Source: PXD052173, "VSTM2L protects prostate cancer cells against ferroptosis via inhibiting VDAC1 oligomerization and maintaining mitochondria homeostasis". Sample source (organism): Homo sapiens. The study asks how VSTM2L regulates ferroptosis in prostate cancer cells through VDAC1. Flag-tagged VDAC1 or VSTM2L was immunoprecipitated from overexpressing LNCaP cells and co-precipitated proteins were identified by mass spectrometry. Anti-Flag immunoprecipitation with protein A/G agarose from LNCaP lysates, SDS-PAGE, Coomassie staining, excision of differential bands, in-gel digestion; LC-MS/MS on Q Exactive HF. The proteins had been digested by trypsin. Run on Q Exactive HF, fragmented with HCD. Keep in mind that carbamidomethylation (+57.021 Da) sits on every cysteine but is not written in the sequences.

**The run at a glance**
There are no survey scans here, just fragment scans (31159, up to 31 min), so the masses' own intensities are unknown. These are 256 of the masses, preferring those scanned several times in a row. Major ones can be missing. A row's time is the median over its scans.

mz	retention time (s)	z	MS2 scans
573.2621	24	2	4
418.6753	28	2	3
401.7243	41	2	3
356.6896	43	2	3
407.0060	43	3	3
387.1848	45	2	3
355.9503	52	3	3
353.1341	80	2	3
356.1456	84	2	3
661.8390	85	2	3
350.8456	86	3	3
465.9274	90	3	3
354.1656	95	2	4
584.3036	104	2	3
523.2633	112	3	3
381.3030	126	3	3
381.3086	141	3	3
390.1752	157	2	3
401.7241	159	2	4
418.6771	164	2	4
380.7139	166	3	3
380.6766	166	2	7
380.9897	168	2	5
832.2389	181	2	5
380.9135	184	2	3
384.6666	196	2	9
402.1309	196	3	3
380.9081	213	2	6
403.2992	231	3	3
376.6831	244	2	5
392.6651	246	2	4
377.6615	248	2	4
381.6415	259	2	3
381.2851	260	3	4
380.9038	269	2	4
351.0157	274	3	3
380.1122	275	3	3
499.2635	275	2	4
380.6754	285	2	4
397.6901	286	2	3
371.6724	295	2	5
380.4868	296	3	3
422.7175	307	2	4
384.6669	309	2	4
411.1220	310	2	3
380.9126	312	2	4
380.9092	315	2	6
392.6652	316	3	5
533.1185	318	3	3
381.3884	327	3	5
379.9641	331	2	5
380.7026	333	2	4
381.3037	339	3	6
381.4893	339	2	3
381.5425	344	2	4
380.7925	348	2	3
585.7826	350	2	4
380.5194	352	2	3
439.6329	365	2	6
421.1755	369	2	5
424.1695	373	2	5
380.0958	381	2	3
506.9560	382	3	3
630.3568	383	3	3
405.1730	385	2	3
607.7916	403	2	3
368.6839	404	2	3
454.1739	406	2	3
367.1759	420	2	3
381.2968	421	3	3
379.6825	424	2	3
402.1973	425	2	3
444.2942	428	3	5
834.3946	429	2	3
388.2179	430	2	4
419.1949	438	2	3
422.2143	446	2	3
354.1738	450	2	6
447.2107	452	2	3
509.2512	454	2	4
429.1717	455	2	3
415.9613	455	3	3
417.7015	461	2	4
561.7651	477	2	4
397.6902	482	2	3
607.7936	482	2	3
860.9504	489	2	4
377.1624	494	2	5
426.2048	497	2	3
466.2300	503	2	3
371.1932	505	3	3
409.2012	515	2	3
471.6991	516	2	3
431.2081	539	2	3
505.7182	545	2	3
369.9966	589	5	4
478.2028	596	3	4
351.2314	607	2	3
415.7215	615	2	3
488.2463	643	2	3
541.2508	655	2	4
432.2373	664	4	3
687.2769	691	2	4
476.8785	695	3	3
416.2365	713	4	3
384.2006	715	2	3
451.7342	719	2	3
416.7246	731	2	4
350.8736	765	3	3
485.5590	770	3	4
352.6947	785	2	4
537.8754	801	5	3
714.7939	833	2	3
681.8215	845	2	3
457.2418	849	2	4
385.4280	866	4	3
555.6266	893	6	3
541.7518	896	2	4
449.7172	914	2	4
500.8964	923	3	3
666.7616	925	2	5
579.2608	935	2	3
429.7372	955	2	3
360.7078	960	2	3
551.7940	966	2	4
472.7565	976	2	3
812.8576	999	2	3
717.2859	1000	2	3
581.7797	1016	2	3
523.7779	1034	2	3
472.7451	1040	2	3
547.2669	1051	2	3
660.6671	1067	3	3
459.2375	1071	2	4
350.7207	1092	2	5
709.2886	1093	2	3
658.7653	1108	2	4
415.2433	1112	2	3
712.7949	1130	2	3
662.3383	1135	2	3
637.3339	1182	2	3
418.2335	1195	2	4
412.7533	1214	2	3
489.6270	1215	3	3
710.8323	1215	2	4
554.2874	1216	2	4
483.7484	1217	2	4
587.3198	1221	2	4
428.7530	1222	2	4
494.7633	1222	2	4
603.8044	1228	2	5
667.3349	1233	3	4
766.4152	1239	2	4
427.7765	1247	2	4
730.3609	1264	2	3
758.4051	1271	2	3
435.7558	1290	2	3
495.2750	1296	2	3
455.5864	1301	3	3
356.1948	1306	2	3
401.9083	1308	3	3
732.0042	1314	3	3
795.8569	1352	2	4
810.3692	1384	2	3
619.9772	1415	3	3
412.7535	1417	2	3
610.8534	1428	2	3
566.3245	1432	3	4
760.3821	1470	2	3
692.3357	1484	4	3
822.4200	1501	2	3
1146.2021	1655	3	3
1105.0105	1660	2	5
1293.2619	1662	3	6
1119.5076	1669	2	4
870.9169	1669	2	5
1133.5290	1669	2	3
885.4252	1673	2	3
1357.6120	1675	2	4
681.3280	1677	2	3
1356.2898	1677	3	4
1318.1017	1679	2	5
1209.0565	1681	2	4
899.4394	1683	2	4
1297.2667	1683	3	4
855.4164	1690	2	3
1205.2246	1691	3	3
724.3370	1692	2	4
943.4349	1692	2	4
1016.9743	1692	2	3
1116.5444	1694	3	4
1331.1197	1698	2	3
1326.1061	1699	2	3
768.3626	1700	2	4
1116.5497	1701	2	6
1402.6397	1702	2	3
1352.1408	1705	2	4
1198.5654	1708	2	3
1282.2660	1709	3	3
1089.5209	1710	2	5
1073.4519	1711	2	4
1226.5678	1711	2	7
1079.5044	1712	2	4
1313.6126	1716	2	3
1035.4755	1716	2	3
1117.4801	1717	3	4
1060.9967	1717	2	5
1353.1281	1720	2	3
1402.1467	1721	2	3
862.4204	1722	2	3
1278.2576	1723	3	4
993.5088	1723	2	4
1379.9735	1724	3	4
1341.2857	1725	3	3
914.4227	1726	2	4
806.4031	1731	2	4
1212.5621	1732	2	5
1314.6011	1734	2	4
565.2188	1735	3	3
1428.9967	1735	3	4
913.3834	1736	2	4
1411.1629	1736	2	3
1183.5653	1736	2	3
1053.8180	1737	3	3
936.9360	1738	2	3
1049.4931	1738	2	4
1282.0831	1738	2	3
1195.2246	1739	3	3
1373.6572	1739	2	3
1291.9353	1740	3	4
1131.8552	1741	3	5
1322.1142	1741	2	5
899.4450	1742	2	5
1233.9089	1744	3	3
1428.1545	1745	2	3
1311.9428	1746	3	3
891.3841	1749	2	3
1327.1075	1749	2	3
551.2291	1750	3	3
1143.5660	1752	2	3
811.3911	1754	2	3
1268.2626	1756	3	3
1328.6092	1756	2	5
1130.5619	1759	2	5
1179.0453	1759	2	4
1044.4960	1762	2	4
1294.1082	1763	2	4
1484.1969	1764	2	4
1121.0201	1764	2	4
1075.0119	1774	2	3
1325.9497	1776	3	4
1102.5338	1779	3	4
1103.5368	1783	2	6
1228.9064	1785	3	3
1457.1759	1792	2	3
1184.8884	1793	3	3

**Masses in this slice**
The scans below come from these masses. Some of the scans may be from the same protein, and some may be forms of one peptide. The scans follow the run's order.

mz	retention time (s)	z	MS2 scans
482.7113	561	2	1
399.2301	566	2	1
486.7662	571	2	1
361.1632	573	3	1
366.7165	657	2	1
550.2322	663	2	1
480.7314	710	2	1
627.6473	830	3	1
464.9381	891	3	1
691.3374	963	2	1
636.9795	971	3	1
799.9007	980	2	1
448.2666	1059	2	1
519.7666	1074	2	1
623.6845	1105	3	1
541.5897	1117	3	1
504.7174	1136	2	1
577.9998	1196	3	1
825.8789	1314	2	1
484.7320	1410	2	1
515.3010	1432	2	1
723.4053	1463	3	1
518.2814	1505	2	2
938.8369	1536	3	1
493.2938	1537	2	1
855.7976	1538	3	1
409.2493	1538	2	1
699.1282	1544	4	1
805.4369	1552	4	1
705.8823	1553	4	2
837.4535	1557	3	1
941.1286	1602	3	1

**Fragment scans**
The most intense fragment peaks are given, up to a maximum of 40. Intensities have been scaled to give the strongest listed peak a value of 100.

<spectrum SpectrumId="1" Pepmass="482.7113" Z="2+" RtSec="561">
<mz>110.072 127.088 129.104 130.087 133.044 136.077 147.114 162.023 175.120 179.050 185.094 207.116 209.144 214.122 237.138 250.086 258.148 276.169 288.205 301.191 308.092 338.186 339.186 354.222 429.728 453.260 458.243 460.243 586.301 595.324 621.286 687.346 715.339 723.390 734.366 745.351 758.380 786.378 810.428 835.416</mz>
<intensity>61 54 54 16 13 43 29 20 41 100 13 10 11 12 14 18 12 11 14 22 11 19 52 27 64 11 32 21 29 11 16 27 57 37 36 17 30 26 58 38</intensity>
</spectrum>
Proposed sequence: RSVDQEAC - probable, 95%
Annotation: 179.050 is y1, 250.086 is y2, 458.243 is b4, 586.301 is b5, 715.339 is b6, 786.378 is b7, 687.346 is a6, 758.380 is a7, 133.044 is C(cam) immonium

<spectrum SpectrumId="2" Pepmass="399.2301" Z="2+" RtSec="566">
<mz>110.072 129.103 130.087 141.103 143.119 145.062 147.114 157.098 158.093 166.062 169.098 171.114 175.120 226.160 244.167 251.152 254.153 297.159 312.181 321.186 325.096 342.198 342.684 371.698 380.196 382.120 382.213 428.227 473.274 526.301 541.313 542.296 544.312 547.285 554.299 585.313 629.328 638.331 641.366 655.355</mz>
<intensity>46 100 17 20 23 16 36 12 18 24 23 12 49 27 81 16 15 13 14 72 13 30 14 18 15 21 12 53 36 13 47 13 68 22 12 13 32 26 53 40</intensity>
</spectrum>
Proposed sequence: (+27.99)-KPAGATPK - probable, 85%
Annotation: 147.114 is y1, 244.167 is y2, 473.274 is y5, 544.312 is y6, 641.366 is y7, 321.186 is y7^2, 157.098 is b1, 254.153 is b2, 382.213 is b4, 554.299 is b6, 130.087 is y1-NH3, 526.301 is y6-H2O, 312.181 is y7-H2O^2, 129.103 is a1, 141.103 is internal PA-CO, 169.098 is internal PA, 297.159 is internal PAGA

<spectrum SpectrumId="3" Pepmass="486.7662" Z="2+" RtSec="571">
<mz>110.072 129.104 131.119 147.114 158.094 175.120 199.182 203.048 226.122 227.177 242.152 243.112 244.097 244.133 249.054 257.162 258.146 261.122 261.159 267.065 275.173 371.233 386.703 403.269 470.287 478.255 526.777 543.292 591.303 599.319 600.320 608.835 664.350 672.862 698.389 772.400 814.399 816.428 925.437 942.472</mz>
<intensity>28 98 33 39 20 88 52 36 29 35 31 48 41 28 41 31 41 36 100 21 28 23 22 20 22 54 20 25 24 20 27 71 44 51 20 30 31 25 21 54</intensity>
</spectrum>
Proposed sequence: RLEAEQAR - probable, 90%
Annotation: 175.120 is y1, 816.428 is y7, 599.319 is b5, 158.094 is y1-NH3, 371.233 is a3, 478.255 is precursor-NH3^2

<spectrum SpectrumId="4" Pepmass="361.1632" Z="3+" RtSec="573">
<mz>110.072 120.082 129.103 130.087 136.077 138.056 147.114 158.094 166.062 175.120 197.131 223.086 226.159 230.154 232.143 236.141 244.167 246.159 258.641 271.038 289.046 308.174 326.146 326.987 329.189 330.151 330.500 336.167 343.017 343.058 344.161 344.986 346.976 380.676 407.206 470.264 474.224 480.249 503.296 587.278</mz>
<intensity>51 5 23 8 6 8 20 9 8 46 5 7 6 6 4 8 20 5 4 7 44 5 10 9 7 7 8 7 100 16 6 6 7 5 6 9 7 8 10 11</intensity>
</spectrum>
Proposed sequence: (+27.99)-HGLAHDEM(+15.99)K - uncertain, 55%
Annotation: 147.114 is y1, 166.062 is b1, 223.086 is b2, 336.167 is b3, 407.206 is b4, 330.151 is b6^2, 129.103 is y1-H2O, 130.087 is y1-NH3, 230.154 is y2-CH4SO, 474.224 is y4-CH4SO, 308.174 is a3, 110.072 is H immonium

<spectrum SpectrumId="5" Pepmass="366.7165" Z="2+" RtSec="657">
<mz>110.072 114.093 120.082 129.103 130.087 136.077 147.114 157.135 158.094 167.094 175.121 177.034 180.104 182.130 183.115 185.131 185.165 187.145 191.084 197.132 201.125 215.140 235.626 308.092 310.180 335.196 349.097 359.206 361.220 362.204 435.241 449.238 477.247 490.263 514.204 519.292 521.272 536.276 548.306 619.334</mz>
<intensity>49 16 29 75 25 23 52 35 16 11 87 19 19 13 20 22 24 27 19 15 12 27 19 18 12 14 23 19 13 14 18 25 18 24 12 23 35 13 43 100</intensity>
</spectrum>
Proposed sequence: IAVNTSK - probable, 95%
Annotation: 147.114 is y1, 335.196 is y3, 449.238 is y4, 548.306 is y5, 619.334 is y6, 310.180 is y6^2, 185.131 is b2, 129.103 is y1-H2O, 130.087 is y1-NH3, 157.135 is a2

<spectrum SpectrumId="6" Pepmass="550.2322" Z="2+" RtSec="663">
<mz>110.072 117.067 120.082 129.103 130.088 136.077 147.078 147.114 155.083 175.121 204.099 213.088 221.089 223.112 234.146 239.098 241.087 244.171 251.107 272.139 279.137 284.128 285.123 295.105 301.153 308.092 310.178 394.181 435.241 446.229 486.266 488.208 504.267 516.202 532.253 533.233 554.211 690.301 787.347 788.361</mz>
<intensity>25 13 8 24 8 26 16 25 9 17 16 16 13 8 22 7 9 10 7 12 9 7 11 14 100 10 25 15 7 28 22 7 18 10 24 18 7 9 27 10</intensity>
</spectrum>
Proposed sequence: (-17.03)-QGGSPDEPDSK - secure, 99%
Annotation: 147.114 is y1, 234.146 is y2, 446.229 is y4, 690.301 is y6, 787.347 is y7, 394.181 is y7^2, 129.103 is y1-H2O, 130.088 is y1-NH3, 279.137 is y5-H2O^2, 295.105 is b4-H2O, 554.211 is internal PDEPD

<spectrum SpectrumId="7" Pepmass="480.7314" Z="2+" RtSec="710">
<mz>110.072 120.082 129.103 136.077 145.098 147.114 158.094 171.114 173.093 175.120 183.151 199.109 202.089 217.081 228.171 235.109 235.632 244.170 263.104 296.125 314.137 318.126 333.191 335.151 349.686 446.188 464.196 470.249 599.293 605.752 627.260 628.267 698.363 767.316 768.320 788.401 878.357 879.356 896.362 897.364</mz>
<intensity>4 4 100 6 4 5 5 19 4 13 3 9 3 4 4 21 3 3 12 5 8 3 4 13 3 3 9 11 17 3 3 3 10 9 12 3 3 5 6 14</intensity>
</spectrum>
Proposed sequence: DFVEHSAR - secure, 99%
Annotation: 175.120 is y1, 333.191 is y3, 470.249 is y4, 235.632 is y4^2, 599.293 is y5, 698.363 is y6, 349.686 is y6^2, 263.104 is b2, 158.094 is y1-NH3, 235.109 is a2, 110.072 is H immonium, 120.082 is F immonium

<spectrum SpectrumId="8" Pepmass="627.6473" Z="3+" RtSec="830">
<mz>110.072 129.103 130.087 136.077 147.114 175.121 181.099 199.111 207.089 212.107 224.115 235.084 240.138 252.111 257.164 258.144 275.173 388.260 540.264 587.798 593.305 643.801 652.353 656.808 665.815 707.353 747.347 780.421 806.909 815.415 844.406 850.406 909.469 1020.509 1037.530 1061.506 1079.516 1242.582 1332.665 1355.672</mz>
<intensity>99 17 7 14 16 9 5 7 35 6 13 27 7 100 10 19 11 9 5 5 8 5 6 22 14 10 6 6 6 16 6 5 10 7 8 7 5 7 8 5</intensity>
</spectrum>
Proposed sequence: HNPTVTGHQEQTYLQK - secure, 99%
Annotation: 147.114 is y1, 275.173 is y2, 388.260 is y3, 780.421 is y6, 909.469 is y7, 1037.530 is y8, 587.798 is y9^2, 1332.665 is y11, 815.415 is y14^2, 252.111 is b2, 707.353 is b7, 844.406 is b8, 665.815 is b12^2, 747.347 is b13^2, 129.103 is y1-H2O, 130.087 is y1-NH3, 257.164 is y2-H2O, 258.144 is y2-NH3, 1020.509 is y8-NH3, 806.909 is y14-NH3^2, 235.084 is b2-NH3, 656.808 is b12-H2O^2, 224.115 is a2, 181.099 is internal PT-H2O, 199.111 is internal PT, 212.107 is internal NP, 593.305 is internal PTVTGH, 110.072 is H immonium, 136.077 is Y immonium

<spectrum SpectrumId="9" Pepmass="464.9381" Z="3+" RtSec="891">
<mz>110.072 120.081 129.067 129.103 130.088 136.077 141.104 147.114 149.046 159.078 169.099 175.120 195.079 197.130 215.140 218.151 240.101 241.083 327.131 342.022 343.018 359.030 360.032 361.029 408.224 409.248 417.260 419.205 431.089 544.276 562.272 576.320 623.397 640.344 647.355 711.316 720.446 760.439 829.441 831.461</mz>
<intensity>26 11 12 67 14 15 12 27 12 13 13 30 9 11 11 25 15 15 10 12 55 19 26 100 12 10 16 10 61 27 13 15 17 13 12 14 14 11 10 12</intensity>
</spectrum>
Proposed sequence: APPAAPAPPPPKPGK - probable, 90%
Annotation: 147.114 is y1, 623.397 is y6, 720.446 is y7, 409.248 is y8^2, 169.099 is b2, 408.224 is b5, 576.320 is b7, 129.103 is y1-H2O, 130.088 is y1-NH3, 141.104 is a2

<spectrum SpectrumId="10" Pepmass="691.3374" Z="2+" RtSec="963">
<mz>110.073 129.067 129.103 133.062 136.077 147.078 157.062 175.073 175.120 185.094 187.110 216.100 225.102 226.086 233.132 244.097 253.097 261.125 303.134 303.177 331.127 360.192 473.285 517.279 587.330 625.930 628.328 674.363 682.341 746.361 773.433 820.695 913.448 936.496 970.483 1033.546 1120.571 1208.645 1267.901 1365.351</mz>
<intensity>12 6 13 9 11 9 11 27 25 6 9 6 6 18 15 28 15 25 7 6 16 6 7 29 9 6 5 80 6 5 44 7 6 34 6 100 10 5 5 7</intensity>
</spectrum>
Proposed sequence: SSSSPYVSNAVQR - secure, 99%
Annotation: 175.120 is y1, 303.177 is y2, 473.285 is y4, 587.330 is y5, 674.363 is y6, 773.433 is y7, 936.496 is y8, 1033.546 is y9, 517.279 is y9^2, 175.073 is b2, 157.062 is b2-H2O, 244.097 is b3-H2O, 331.127 is b4-H2O, 147.078 is a2, 682.341 is precursor-H2O^2, 185.094 is internal SP, 187.110 is internal VS, 233.132 is internal PY-CO, 261.125 is internal PY, 360.192 is internal PYV, 136.077 is Y immonium

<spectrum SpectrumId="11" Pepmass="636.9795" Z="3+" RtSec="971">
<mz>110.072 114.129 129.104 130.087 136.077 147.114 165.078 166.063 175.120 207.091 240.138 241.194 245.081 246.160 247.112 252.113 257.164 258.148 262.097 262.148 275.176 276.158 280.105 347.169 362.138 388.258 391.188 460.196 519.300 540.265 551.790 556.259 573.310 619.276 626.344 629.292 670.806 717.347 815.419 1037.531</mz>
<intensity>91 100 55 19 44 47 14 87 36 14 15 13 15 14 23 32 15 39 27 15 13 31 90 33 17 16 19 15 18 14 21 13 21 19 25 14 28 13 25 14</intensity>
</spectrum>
Relative to scan 8, this peptide measures about 28.00 Da heavier. Shared peaks include scan 8's y1, y2, y3, y8 and y14^2. Shifted by that mass: that scan's b2 to 280.105.
Proposed sequence: (+27.99)-HNPTVTGHQEQTYLQK - probable, 90%
Annotation: 147.114 is y1, 275.176 is y2, 388.258 is y3, 1037.531 is y8, 815.419 is y14^2, 166.063 is b1, 280.105 is b2, 629.292 is b11^2, 129.104 is y1-H2O, 130.087 is y1-NH3, 257.164 is y2-H2O, 258.148 is y2-NH3, 262.097 is b2-H2O, 460.196 is b4-H2O, 556.259 is b10-H2O^2, 670.806 is b12-H2O^2, 252.113 is a2, 110.072 is H immonium, 136.077 is Y immonium

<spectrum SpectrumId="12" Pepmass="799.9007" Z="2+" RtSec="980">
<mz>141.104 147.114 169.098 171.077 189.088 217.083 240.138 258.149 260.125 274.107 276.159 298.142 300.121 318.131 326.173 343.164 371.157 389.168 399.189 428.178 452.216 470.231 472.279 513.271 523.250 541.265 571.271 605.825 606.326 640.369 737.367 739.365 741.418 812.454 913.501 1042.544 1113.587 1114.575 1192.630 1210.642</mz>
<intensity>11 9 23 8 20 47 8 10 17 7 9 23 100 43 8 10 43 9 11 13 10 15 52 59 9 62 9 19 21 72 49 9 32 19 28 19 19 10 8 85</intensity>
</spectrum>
Proposed sequence: SETAPAETATPAPVEK - secure, 99%
Annotation: 147.114 is y1, 276.159 is y2, 472.279 is y4, 640.369 is y6, 741.418 is y7, 812.454 is y8, 913.501 is y9, 1042.544 is y10, 1113.587 is y11, 1210.642 is y12, 605.825 is y12^2, 217.083 is b2, 318.131 is b3, 389.168 is b4, 258.149 is y2-H2O, 513.271 is y10-NH3^2, 1192.630 is y12-H2O, 300.121 is b3-H2O, 371.157 is b4-H2O, 189.088 is a2, 141.104 is internal AP-CO, 169.098 is internal AP, 298.142 is internal PAE, 326.173 is internal PVE, 399.189 is internal ETAP, 470.231 is internal PAETA, 571.271 is internal PAETAT, 606.326 is y12^2+i

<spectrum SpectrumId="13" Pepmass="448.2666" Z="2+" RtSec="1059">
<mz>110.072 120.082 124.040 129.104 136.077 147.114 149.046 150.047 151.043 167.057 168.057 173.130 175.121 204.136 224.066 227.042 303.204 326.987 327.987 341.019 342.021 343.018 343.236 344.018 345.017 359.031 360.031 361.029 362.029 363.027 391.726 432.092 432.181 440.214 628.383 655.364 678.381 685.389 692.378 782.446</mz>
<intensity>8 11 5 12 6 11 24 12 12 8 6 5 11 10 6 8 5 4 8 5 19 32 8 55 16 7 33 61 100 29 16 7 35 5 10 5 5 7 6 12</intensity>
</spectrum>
Proposed sequence: IPENVPVK - probable, 90%
Annotation: 147.114 is y1, 343.236 is y3, 685.389 is y6, 782.446 is y7, 391.726 is y7^2, 129.104 is y1-H2O

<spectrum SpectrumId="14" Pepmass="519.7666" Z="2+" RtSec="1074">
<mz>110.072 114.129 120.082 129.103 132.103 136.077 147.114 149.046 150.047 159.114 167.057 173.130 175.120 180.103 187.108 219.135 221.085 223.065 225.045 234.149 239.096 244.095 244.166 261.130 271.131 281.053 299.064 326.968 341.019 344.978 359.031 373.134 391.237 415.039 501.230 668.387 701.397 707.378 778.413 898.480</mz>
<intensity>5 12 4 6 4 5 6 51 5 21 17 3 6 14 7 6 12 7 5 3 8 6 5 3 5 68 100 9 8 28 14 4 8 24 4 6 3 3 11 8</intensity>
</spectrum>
Proposed sequence: LM(+15.99)ASTQPFK - probable, 90%
Annotation: 147.114 is y1, 391.237 is y3, 707.378 is y6, 778.413 is y7, 261.130 is b2, 129.103 is y1-H2O, 120.082 is F immonium

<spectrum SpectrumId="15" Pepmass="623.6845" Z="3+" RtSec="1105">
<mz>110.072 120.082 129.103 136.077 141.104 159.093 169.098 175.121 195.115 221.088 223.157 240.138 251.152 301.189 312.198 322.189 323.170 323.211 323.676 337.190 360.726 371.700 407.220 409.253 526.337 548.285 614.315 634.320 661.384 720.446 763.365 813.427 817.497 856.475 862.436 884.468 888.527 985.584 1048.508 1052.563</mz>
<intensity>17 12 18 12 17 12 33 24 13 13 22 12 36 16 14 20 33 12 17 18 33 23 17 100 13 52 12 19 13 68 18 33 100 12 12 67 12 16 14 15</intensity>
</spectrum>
Compared with scan 9, this peptide measures about 476.24 Da heavier. Shared peaks include that scan's y7 and y8^2. Moved by the same mass: that scan's b5 to 884.468 (b9 here), b7 to 1052.563 (b11 here).
Proposed sequence: HLPEAPPAAPAPPPPKPGK - secure, 99%
Annotation: 301.189 is y3, 526.337 is y5, 312.198 is y6^2, 720.446 is y7, 360.726 is y7^2, 817.497 is y8, 409.253 is y8^2, 888.527 is y9, 985.584 is y10, 661.384 is y14^2, 251.152 is b2, 548.285 is b5, 323.170 is b6^2, 371.700 is b7^2, 813.427 is b8, 407.220 is b8^2, 884.468 is b9, 1052.563 is b11, 129.103 is y1-H2O, 223.157 is a2, 856.475 is a9, 141.104 is internal AP-CO, 169.098 is internal AP, 195.115 is internal PP, 323.211 is internal PPK, 337.190 is internal APPA, 110.072 is H immonium

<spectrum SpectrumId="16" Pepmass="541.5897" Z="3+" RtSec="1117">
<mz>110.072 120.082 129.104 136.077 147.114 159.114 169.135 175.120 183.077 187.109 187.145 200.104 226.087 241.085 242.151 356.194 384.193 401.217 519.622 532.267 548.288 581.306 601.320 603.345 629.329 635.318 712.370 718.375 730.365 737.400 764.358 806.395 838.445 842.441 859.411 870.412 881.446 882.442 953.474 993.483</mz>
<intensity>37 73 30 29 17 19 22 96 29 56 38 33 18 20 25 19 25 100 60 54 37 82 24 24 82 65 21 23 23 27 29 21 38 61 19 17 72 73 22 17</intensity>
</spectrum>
Proposed sequence: KTEELEEESFPER - secure, 99%
Annotation: 175.120 is y1, 401.217 is y3, 548.288 is y4, 635.318 is y5, 764.358 is y6, 601.320 is b5, 730.365 is b6, 859.411 is b7, 384.193 is y3-NH3, 120.082 is F immonium

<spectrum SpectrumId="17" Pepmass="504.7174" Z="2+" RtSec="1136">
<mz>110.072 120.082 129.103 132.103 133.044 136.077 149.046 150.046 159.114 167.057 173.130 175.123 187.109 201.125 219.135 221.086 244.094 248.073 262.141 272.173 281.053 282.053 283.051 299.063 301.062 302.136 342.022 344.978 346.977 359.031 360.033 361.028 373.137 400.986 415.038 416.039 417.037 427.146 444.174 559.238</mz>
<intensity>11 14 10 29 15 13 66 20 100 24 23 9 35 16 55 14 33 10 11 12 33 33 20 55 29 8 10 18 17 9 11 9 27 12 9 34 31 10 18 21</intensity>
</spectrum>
Proposed sequence: SVDQEACSL - secure, 99%
Annotation: 132.103 is y1, 219.135 is y2, 187.109 is b2, 302.136 is b3, 559.238 is b5, 201.125 is y2-H2O, 159.114 is a2, 373.137 is internal DQE, 444.174 is internal DQEA, 133.044 is C(cam) immonium

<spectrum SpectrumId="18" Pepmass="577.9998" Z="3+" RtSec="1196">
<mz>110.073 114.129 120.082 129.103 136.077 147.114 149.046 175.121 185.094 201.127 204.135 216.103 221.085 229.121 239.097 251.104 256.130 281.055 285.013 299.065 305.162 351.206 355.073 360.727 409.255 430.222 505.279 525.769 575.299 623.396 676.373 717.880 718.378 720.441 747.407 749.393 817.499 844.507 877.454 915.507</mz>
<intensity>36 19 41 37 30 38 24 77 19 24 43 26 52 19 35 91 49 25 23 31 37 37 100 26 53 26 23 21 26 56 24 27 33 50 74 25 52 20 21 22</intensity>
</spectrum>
Against scan 15, the neutral mass is about 137.05 Da lighter. Shared peaks include scan 15's y7, y7^2, y8 and y8^2. Shifted by that mass: scan 15's b8 to 676.373 (b7 here), b9 to 747.407 (b8 here), b11 to 915.507 (b10 here).
Proposed sequence: LPEAPPAAPAPPPPKPGK - favoured, 80%
Annotation: 147.114 is y1, 204.135 is y2, 623.396 is y6, 720.441 is y7, 360.727 is y7^2, 817.499 is y8, 409.255 is y8^2, 676.373 is b7, 747.407 is b8, 915.507 is b10, 129.103 is y1-H2O, 505.279 is internal PPAAPA

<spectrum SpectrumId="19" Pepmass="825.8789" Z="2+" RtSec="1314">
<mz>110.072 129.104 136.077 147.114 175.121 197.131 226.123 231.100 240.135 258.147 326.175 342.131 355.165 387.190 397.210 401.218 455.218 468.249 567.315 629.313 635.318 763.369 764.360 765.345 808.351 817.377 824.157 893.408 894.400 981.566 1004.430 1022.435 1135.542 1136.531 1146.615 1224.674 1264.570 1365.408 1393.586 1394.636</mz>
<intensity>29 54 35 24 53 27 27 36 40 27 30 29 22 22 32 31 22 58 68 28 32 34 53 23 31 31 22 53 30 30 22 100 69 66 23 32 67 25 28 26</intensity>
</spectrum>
Proposed sequence: KT(+27.99)EELEEESFPER - uncertain, 40%; or K(+27.99)TEELEEESFPER - outside chance, 30%; or (+27.99)-KTEELEEESFPER - outside chance, 15%
Annotation under the best match: 175.121 is y1, 401.218 is y3, 635.318 is y5, 764.360 is y6, 893.408 is y7, 1022.435 is y8, 1135.542 is y9, 1264.570 is y10, 258.147 is b2, 387.190 is b3, 629.313 is b5, 1004.430 is y8-H2O, 240.135 is b2-H2O, 817.377 is precursor-NH3^2

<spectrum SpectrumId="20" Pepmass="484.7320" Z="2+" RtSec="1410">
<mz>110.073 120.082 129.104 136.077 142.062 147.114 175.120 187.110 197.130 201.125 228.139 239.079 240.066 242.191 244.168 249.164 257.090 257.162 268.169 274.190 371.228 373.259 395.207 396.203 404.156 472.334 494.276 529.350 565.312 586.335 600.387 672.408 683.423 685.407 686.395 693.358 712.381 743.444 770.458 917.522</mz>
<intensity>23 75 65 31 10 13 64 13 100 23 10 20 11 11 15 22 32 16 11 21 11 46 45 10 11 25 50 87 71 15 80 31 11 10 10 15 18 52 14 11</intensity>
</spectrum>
Proposed sequence: (+27.99)-NNFAVGYR - probable, 85%
Annotation: 175.120 is y1, 395.207 is y3, 494.276 is y4, 565.312 is y5, 712.381 is y6, 257.090 is b2, 404.156 is b3, 239.079 is b2-H2O, 240.066 is b2-NH3, 120.082 is F immonium, 136.077 is Y immonium

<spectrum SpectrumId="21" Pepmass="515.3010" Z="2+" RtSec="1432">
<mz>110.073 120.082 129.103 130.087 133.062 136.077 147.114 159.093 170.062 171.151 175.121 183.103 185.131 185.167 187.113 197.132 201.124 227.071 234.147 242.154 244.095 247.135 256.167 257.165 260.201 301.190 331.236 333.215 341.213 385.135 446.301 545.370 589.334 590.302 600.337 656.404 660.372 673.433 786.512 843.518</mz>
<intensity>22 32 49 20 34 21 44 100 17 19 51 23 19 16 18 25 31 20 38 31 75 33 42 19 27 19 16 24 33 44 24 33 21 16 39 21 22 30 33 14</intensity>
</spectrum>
Proposed sequence: DQLQVLVSK - secure, 99%
Annotation: 147.114 is y1, 234.147 is y2, 333.215 is y3, 446.301 is y4, 545.370 is y5, 673.433 is y6, 786.512 is y7, 244.095 is b2, 129.103 is y1-H2O, 130.087 is y1-NH3, 656.404 is y6-NH3, 227.071 is b2-NH3

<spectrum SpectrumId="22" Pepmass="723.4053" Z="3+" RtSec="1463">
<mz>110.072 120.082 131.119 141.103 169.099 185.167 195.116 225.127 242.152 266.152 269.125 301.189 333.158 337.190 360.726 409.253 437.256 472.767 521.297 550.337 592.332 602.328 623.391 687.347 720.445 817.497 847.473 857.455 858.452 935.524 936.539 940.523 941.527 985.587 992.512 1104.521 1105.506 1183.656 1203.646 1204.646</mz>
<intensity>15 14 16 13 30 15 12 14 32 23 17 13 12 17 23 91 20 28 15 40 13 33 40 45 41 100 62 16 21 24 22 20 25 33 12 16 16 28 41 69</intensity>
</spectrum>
Compared with scan 15, this peptide measures about 299.16 Da heavier. Shared peaks include scan 15's y3, y7, y7^2, y8, y8^2 and y10. Shifted by that mass: that scan's b9 to 1183.656 (b12 here).
Proposed sequence: SVLHLPEAPPAAPAPPPPKPGK - probable, 90%
Annotation: 301.189 is y3, 623.391 is y6, 720.445 is y7, 360.726 is y7^2, 817.497 is y8, 409.253 is y8^2, 985.587 is y10, 437.256 is b4, 550.337 is b5, 847.473 is b8, 472.767 is b9^2, 521.297 is b10^2, 1183.656 is b12, 592.332 is b12^2, 169.099 is b2-H2O, 195.116 is internal PP, 266.152 is internal APP, 337.190 is internal APPA, 110.072 is H immonium

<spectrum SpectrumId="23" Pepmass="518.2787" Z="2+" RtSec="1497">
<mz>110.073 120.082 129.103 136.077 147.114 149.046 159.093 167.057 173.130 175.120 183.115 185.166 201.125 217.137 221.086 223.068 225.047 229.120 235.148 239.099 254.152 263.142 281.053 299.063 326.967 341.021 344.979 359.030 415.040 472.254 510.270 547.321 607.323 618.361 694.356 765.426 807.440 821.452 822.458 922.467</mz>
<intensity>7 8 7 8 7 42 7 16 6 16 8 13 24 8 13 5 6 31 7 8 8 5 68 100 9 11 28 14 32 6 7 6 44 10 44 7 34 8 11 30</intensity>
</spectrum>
Proposed sequence: IDISPSTFR - secure, 99%
Annotation: 175.120 is y1, 510.270 is y4, 607.323 is y5, 694.356 is y6, 807.440 is y7, 922.467 is y8, 229.120 is b2, 201.125 is a2, 120.082 is F immonium

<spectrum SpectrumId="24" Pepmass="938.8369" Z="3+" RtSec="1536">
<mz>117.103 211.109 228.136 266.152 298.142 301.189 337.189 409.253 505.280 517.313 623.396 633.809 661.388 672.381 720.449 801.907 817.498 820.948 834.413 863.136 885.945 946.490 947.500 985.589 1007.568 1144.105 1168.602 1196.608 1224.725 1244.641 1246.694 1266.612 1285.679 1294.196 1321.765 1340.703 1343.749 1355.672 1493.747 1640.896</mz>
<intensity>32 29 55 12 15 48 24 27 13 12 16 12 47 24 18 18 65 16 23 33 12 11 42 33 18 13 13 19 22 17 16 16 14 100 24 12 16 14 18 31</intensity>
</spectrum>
Proposed sequence: VQPGENSVLHLPEAPPAAPAPPPPKPGK with a sodium ion in place of a proton (+21.982 Da); the site is not settled - uncertain, 40%
Annotation: 301.189 is y3, 623.396 is y6, 720.449 is y7, 817.498 is y8, 409.253 is y8^2, 985.589 is y10, 1224.725 is y13, 1321.765 is y14, 661.388 is y14^2, 1640.896 is y17, 820.948 is y17^2, 1294.196 is y26^2, 863.136 is y26^3, 228.136 is b2, 1493.747 is b14, 1285.679 is y26-NH3^2, 211.109 is b2-NH3, 266.152 is internal APP, 337.189 is internal APPA, 505.280 is internal PPAAPA, 517.313 is internal PPPPK

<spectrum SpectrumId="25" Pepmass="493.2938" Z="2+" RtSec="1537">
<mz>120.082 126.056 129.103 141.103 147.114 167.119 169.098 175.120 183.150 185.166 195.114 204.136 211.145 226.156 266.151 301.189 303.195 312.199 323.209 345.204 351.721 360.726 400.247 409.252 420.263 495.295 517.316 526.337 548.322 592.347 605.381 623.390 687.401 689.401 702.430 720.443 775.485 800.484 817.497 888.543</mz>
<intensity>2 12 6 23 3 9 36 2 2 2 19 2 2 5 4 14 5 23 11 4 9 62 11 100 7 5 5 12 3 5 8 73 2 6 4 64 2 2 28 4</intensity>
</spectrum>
Relative to scan 9, the neutral mass is about 407.22 Da lighter. Recurring here: that scan's y1, y6, y7 and y8^2. Moved by the same mass: scan 9's b7 to 169.098 (b2 here).
Proposed sequence: PAPPPPKPGK - secure, 99%
Annotation: 147.114 is y1, 204.136 is y2, 301.189 is y3, 526.337 is y5, 623.390 is y6, 312.199 is y6^2, 720.443 is y7, 360.726 is y7^2, 817.497 is y8, 409.252 is y8^2, 888.543 is y9, 169.098 is b2, 266.151 is b3, 129.103 is y1-H2O, 141.103 is a2, 167.119 is internal PP-CO, 195.114 is internal PP, 226.156 is internal PK, 323.209 is internal PPK, 420.263 is internal PPPK, 517.316 is internal PPPPK

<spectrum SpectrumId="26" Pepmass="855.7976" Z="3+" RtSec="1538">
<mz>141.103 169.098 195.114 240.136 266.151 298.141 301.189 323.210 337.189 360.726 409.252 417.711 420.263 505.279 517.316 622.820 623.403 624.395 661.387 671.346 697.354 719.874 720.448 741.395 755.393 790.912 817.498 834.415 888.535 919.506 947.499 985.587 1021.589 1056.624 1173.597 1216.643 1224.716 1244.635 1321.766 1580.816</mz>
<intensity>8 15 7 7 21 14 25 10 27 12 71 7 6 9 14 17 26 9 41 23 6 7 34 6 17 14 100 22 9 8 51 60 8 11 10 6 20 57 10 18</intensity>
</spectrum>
Against scan 22, the neutral mass is about 397.18 Da heavier. Shared peaks include scan 22's y3, y7, y7^2, y8, y8^2 and y10. Shifted by that mass, divided by the ion's charge: scan 22's b4 to 834.415 (b8 here), b5 to 947.499 (b9 here), b8 to 1244.635 (b12 here), b9^2 to 671.346 (b13^2 here), b10^2 to 719.874 (b14^2 here).
Proposed sequence: PGENSVLHLPEAPPAAPAPPPPKPGK - secure, 99%
Annotation: 301.189 is y3, 720.448 is y7, 360.726 is y7^2, 817.498 is y8, 409.252 is y8^2, 888.535 is y9, 985.587 is y10, 1056.624 is y11, 1224.716 is y13, 1321.766 is y14, 661.387 is y14^2, 697.354 is b7, 834.415 is b8, 417.711 is b8^2, 947.499 is b9, 1173.597 is b11, 1244.635 is b12, 622.820 is b12^2, 671.346 is b13^2, 719.874 is b14^2, 755.393 is b15^2, 1580.816 is b16, 790.912 is b16^2, 919.506 is a9, 1216.643 is a12, 141.103 is internal AP-CO, 169.098 is internal AP, 195.114 is internal PP, 240.136 is internal PAA, 266.151 is internal APP, 298.141 is internal PEA, 323.210 is internal PPK, 337.189 is internal APPA, 420.263 is internal PPPK, 505.279 is internal PPAAPA, 517.316 is internal PPPPK

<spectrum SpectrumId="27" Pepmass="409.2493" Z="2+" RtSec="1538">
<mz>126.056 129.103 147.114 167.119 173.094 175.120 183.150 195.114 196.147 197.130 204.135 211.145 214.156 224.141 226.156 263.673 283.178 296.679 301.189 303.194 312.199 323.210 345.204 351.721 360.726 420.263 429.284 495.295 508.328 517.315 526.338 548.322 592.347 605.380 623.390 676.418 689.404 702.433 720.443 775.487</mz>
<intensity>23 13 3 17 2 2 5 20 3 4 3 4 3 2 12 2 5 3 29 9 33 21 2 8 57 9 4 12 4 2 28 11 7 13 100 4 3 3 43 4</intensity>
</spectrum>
Compared with scan 25, the neutral mass is about 168.09 Da lighter. The peaks in common include scan 25's y1, y2, y3, y5, y6, y6^2, y7 and y7^2.
Proposed sequence: PPPPKPGK - secure, 99%
Annotation: 147.114 is y1, 204.135 is y2, 301.189 is y3, 429.284 is y4, 526.338 is y5, 263.673 is y5^2, 623.390 is y6, 312.199 is y6^2, 720.443 is y7, 360.726 is y7^2, 195.114 is b2, 517.315 is b5, 129.103 is y1-H2O, 283.178 is y3-H2O, 167.119 is a2, 226.156 is internal PK, 323.210 is internal PPK, 420.263 is internal PPPK

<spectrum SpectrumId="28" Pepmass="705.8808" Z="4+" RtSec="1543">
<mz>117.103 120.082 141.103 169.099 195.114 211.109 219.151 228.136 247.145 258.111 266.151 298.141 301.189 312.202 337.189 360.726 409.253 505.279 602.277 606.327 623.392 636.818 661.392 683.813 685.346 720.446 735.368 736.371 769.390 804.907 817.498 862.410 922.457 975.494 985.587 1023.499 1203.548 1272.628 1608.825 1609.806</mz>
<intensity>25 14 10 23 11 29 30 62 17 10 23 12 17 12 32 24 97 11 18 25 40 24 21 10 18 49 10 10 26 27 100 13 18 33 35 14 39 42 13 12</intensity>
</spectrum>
Proposed sequence: VQPGENS(+27.99)VLHLPEAPPAAPAPPPPKPGK - outside chance, 30%
Annotation: 301.189 is y3, 623.392 is y6, 312.202 is y6^2, 720.446 is y7, 360.726 is y7^2, 817.498 is y8, 409.253 is y8^2, 985.587 is y10, 661.392 is y14^2, 228.136 is b2, 211.109 is b2-NH3, 141.103 is internal AP-CO, 169.099 is internal AP, 195.114 is internal PP, 266.151 is internal APP, 298.141 is internal PEA, 337.189 is internal APPA, 505.279 is internal PPAAPA

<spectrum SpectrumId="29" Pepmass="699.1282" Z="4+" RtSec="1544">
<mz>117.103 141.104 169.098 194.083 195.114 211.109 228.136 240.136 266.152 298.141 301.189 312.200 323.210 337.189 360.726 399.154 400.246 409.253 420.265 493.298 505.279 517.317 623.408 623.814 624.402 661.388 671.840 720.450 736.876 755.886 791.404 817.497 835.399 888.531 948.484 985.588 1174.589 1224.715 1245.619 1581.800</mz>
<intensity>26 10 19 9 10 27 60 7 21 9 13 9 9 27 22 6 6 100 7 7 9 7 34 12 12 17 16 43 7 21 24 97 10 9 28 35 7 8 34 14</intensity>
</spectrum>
Compared with scan 26, this peptide measures about 228.11 Da heavier. The peaks in common include scan 26's y7, y7^2, y8, y8^2, y9, y10, y13 and y14^2. Moved by the same mass, divided by the ion's charge: that scan's b12^2 to 736.876 (b14^2 here).
Proposed sequence: VQPGEN(+0.98)SVLHLPEAPPAAPAPPPPKPGK - favoured, 75%
Annotation: 301.189 is y3, 312.200 is y6^2, 720.450 is y7, 360.726 is y7^2, 817.497 is y8, 409.253 is y8^2, 888.531 is y9, 985.588 is y10, 493.298 is y10^2, 1224.715 is y13, 661.388 is y14^2, 228.136 is b2, 736.876 is b14^2, 211.109 is b2-NH3, 141.104 is internal AP-CO, 169.098 is internal AP, 195.114 is internal PP, 240.136 is internal PAA, 266.152 is internal APP, 298.141 is internal PEA, 323.210 is internal PPK, 337.189 is internal APPA, 399.154 is internal PGEN(+0.98), 420.265 is internal PPPK, 505.279 is internal PPAAPA, 517.317 is internal PPPPK

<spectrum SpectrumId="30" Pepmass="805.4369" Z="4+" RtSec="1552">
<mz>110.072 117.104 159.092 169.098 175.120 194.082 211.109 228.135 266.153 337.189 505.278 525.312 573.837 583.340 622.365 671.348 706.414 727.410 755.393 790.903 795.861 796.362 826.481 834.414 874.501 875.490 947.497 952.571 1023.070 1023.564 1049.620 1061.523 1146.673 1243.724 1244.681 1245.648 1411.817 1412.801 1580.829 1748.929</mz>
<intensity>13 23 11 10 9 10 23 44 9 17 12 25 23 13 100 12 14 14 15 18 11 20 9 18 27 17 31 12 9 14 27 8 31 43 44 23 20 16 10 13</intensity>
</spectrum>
Proposed sequence: VQPGENSVLHLPEAPPAAPAPPPPKPGK(+27.99)ELR - uncertain, 40%
Annotation: 175.120 is y1, 727.410 is y6, 952.571 is y8, 1049.620 is y9, 525.312 is y9^2, 1146.673 is y10, 573.837 is y10^2, 1243.724 is y11, 622.365 is y11^2, 1411.817 is y13, 706.414 is y13^2, 874.501 is y17^2, 583.340 is y17^3, 1023.070 is y20^2, 228.135 is b2, 211.109 is b2-NH3, 169.098 is internal AP, 266.153 is internal APP, 337.189 is internal APPA, 505.278 is internal PPAAPA, 110.072 is H immonium, 1023.564 is y20^2+i

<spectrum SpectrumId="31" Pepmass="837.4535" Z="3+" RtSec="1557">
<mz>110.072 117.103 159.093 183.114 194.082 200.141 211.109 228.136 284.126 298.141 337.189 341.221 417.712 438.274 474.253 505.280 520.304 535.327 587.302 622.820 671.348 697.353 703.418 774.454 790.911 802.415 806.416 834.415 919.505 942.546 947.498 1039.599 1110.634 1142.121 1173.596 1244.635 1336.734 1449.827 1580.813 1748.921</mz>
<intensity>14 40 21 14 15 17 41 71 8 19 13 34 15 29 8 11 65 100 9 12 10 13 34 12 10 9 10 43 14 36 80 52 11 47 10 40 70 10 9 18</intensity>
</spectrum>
Proposed sequence: VQPGENSVLHLPEAPPAAPAPPPPK - probable, 90%
Annotation: 341.221 is y3, 438.274 is y4, 535.327 is y5, 703.418 is y7, 774.454 is y8, 942.546 is y10, 1039.599 is y11, 520.304 is y11^2, 1110.634 is y12, 1336.734 is y14, 1449.827 is y15, 1142.121 is y23^2, 228.136 is b2, 211.109 is b2-NH3, 200.141 is a2, 284.126 is internal PGE, 298.141 is internal PEA, 337.189 is internal APPA, 505.280 is internal PPAAPA, 110.072 is H immonium

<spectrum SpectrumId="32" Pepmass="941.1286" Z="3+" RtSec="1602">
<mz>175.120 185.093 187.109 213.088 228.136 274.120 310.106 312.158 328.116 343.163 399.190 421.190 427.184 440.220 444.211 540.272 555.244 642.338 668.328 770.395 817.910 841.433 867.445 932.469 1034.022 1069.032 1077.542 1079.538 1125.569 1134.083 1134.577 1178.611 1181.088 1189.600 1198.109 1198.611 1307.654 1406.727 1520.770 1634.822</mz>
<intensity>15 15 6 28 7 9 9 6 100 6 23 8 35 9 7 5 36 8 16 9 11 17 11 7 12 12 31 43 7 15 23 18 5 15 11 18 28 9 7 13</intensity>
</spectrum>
Proposed sequence: DPDVQISWFVNNVEVHTAQTQTHR - secure, 99%
Annotation: 175.120 is y1, 642.338 is y5, 770.395 is y6, 841.433 is y7, 1079.538 is y9, 540.272 is y9^2, 1178.611 is y10, 1307.654 is y11, 1406.727 is y12, 1520.770 is y13, 1634.822 is y14, 817.910 is y14^2, 867.445 is y15^2, 1034.022 is y17^2, 1077.542 is y18^2, 1134.083 is y19^2, 1198.109 is y20^2, 213.088 is b2, 328.116 is b3, 427.184 is b4, 555.244 is b5, 668.328 is b6, 932.469 is y16-NH3^2, 1069.032 is y18-NH3^2, 1125.569 is y19-NH3^2, 1189.600 is y20-NH3^2, 310.106 is b3-H2O, 185.093 is a2, 399.190 is a4, 228.136 is internal VQ, 274.120 is internal SW, 312.158 is internal PDV, 343.163 is internal DVQ, 421.190 is internal SWF, 440.220 is internal PDVQ, 1134.577 is y19^2+i, 1198.611 is y20^2+i

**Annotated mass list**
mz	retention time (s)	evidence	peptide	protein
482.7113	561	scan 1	RSVDQEAC	VSTM2L
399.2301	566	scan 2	(+27.99)-KPAGATPK	H1-5
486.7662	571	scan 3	RLEAEQAR	MAP7
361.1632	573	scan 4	(+27.99)-HGLAHDEM(+15.99)K (uncertain)	THRAP3, if the peptide is right
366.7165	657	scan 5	IAVNTSK	PARN
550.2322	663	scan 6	(-17.03)-QGGSPDEPDSK	AKAP8L
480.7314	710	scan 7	DFVEHSAR	PCK2
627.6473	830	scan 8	HNPTVTGHQEQTYLQK	LARP4
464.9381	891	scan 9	APPAAPAPPPPKPGK	VSTM2L
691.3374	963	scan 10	SSSSPYVSNAVQR	ANGPT2
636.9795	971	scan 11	(+27.99)-HNPTVTGHQEQTYLQK	LARP4
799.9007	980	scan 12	SETAPAETATPAPVEK	H1-5
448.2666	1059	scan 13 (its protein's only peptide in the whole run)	IPENVPVK	CHMP6 (rests on one peptide)
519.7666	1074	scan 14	LM(+15.99)ASTQPFK	PARN
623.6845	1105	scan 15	HLPEAPPAAPAPPPPKPGK	VSTM2L
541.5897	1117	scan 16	KTEELEEESFPER	THRAP3
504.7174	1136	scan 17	SVDQEACSL	VSTM2L
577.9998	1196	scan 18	LPEAPPAAPAPPPPKPGK (uncertain)	VSTM2L, if the peptide is right
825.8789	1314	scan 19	KT(+27.99)EELEEESFPER (site uncertain)	THRAP3
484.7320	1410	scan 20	(+27.99)-NNFAVGYR	VDAC2
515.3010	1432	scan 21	DQLQVLVSK	ANGPT2
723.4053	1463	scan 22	SVLHLPEAPPAAPAPPPPKPGK	VSTM2L
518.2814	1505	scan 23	IDISPSTFR	THRAP3
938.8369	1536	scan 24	VQPGENSVLHLPEAPPAAPAPPPPKPGK plus a sodium ion in place of a proton (+21.982 Da), site not determined (only a guess)	VSTM2L, if the peptide is right
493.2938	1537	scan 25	PAPPPPKPGK	VSTM2L
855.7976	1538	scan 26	PGENSVLHLPEAPPAAPAPPPPKPGK	VSTM2L
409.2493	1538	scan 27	PPPPKPGK	VSTM2L
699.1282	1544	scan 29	VQPGEN(+0.98)SVLHLPEAPPAAPAPPPPKPGK (uncertain)	VSTM2L, if the peptide is right
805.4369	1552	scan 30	VQPGENSVLHLPEAPPAAPAPPPPKPGK(+27.99)ELR (only a guess)	VSTM2L, if the peptide is right
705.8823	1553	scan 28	VQPGENS(+27.99)VLHLPEAPPAAPAPPPPKPGK (only a guess)	VSTM2L, if the peptide is right
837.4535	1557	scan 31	VQPGENSVLHLPEAPPAAPAPPPPK	VSTM2L
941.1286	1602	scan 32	DPDVQISWFVNNVEVHTAQTQTHR	-

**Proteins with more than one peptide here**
- Scans 1, 9, 15, 17, 22, 25, 26, 27 and 31: 9 peptides of V-set and transmembrane domain-containing protein 2-like protein (VSTM2L, Q96N03). These scans cover residues 163-190 and 195-204 of its 204 residues. Scans 18, 24, 28, 29 and 30 may belong here too.
- Scans 2 and 12: 2 peptides of Histone H1.5 (H1-5, P16401). These scans cover residues 2-17 and 133-140 of its 226 residues.
- Scans 5 and 14: 2 peptides of Poly(A)-specific ribonuclease PARN (PARN, O95453). These scans cover residues 327-335 and 493-499 of its 639 residues.
- Scans 10 and 21: 2 peptides of Angiopoietin-2 (ANGPT2, O15123). These scans cover residues 55-67 and 214-222 of its 496 residues.
- Scans 16, 19 and 23: 2 peptides of Thyroid hormone receptor-associated protein 3 (THRAP3, Q9Y2W1). These scans cover residues 486-498 and 679-687 of its 955 residues. Scan 4 may belong here too.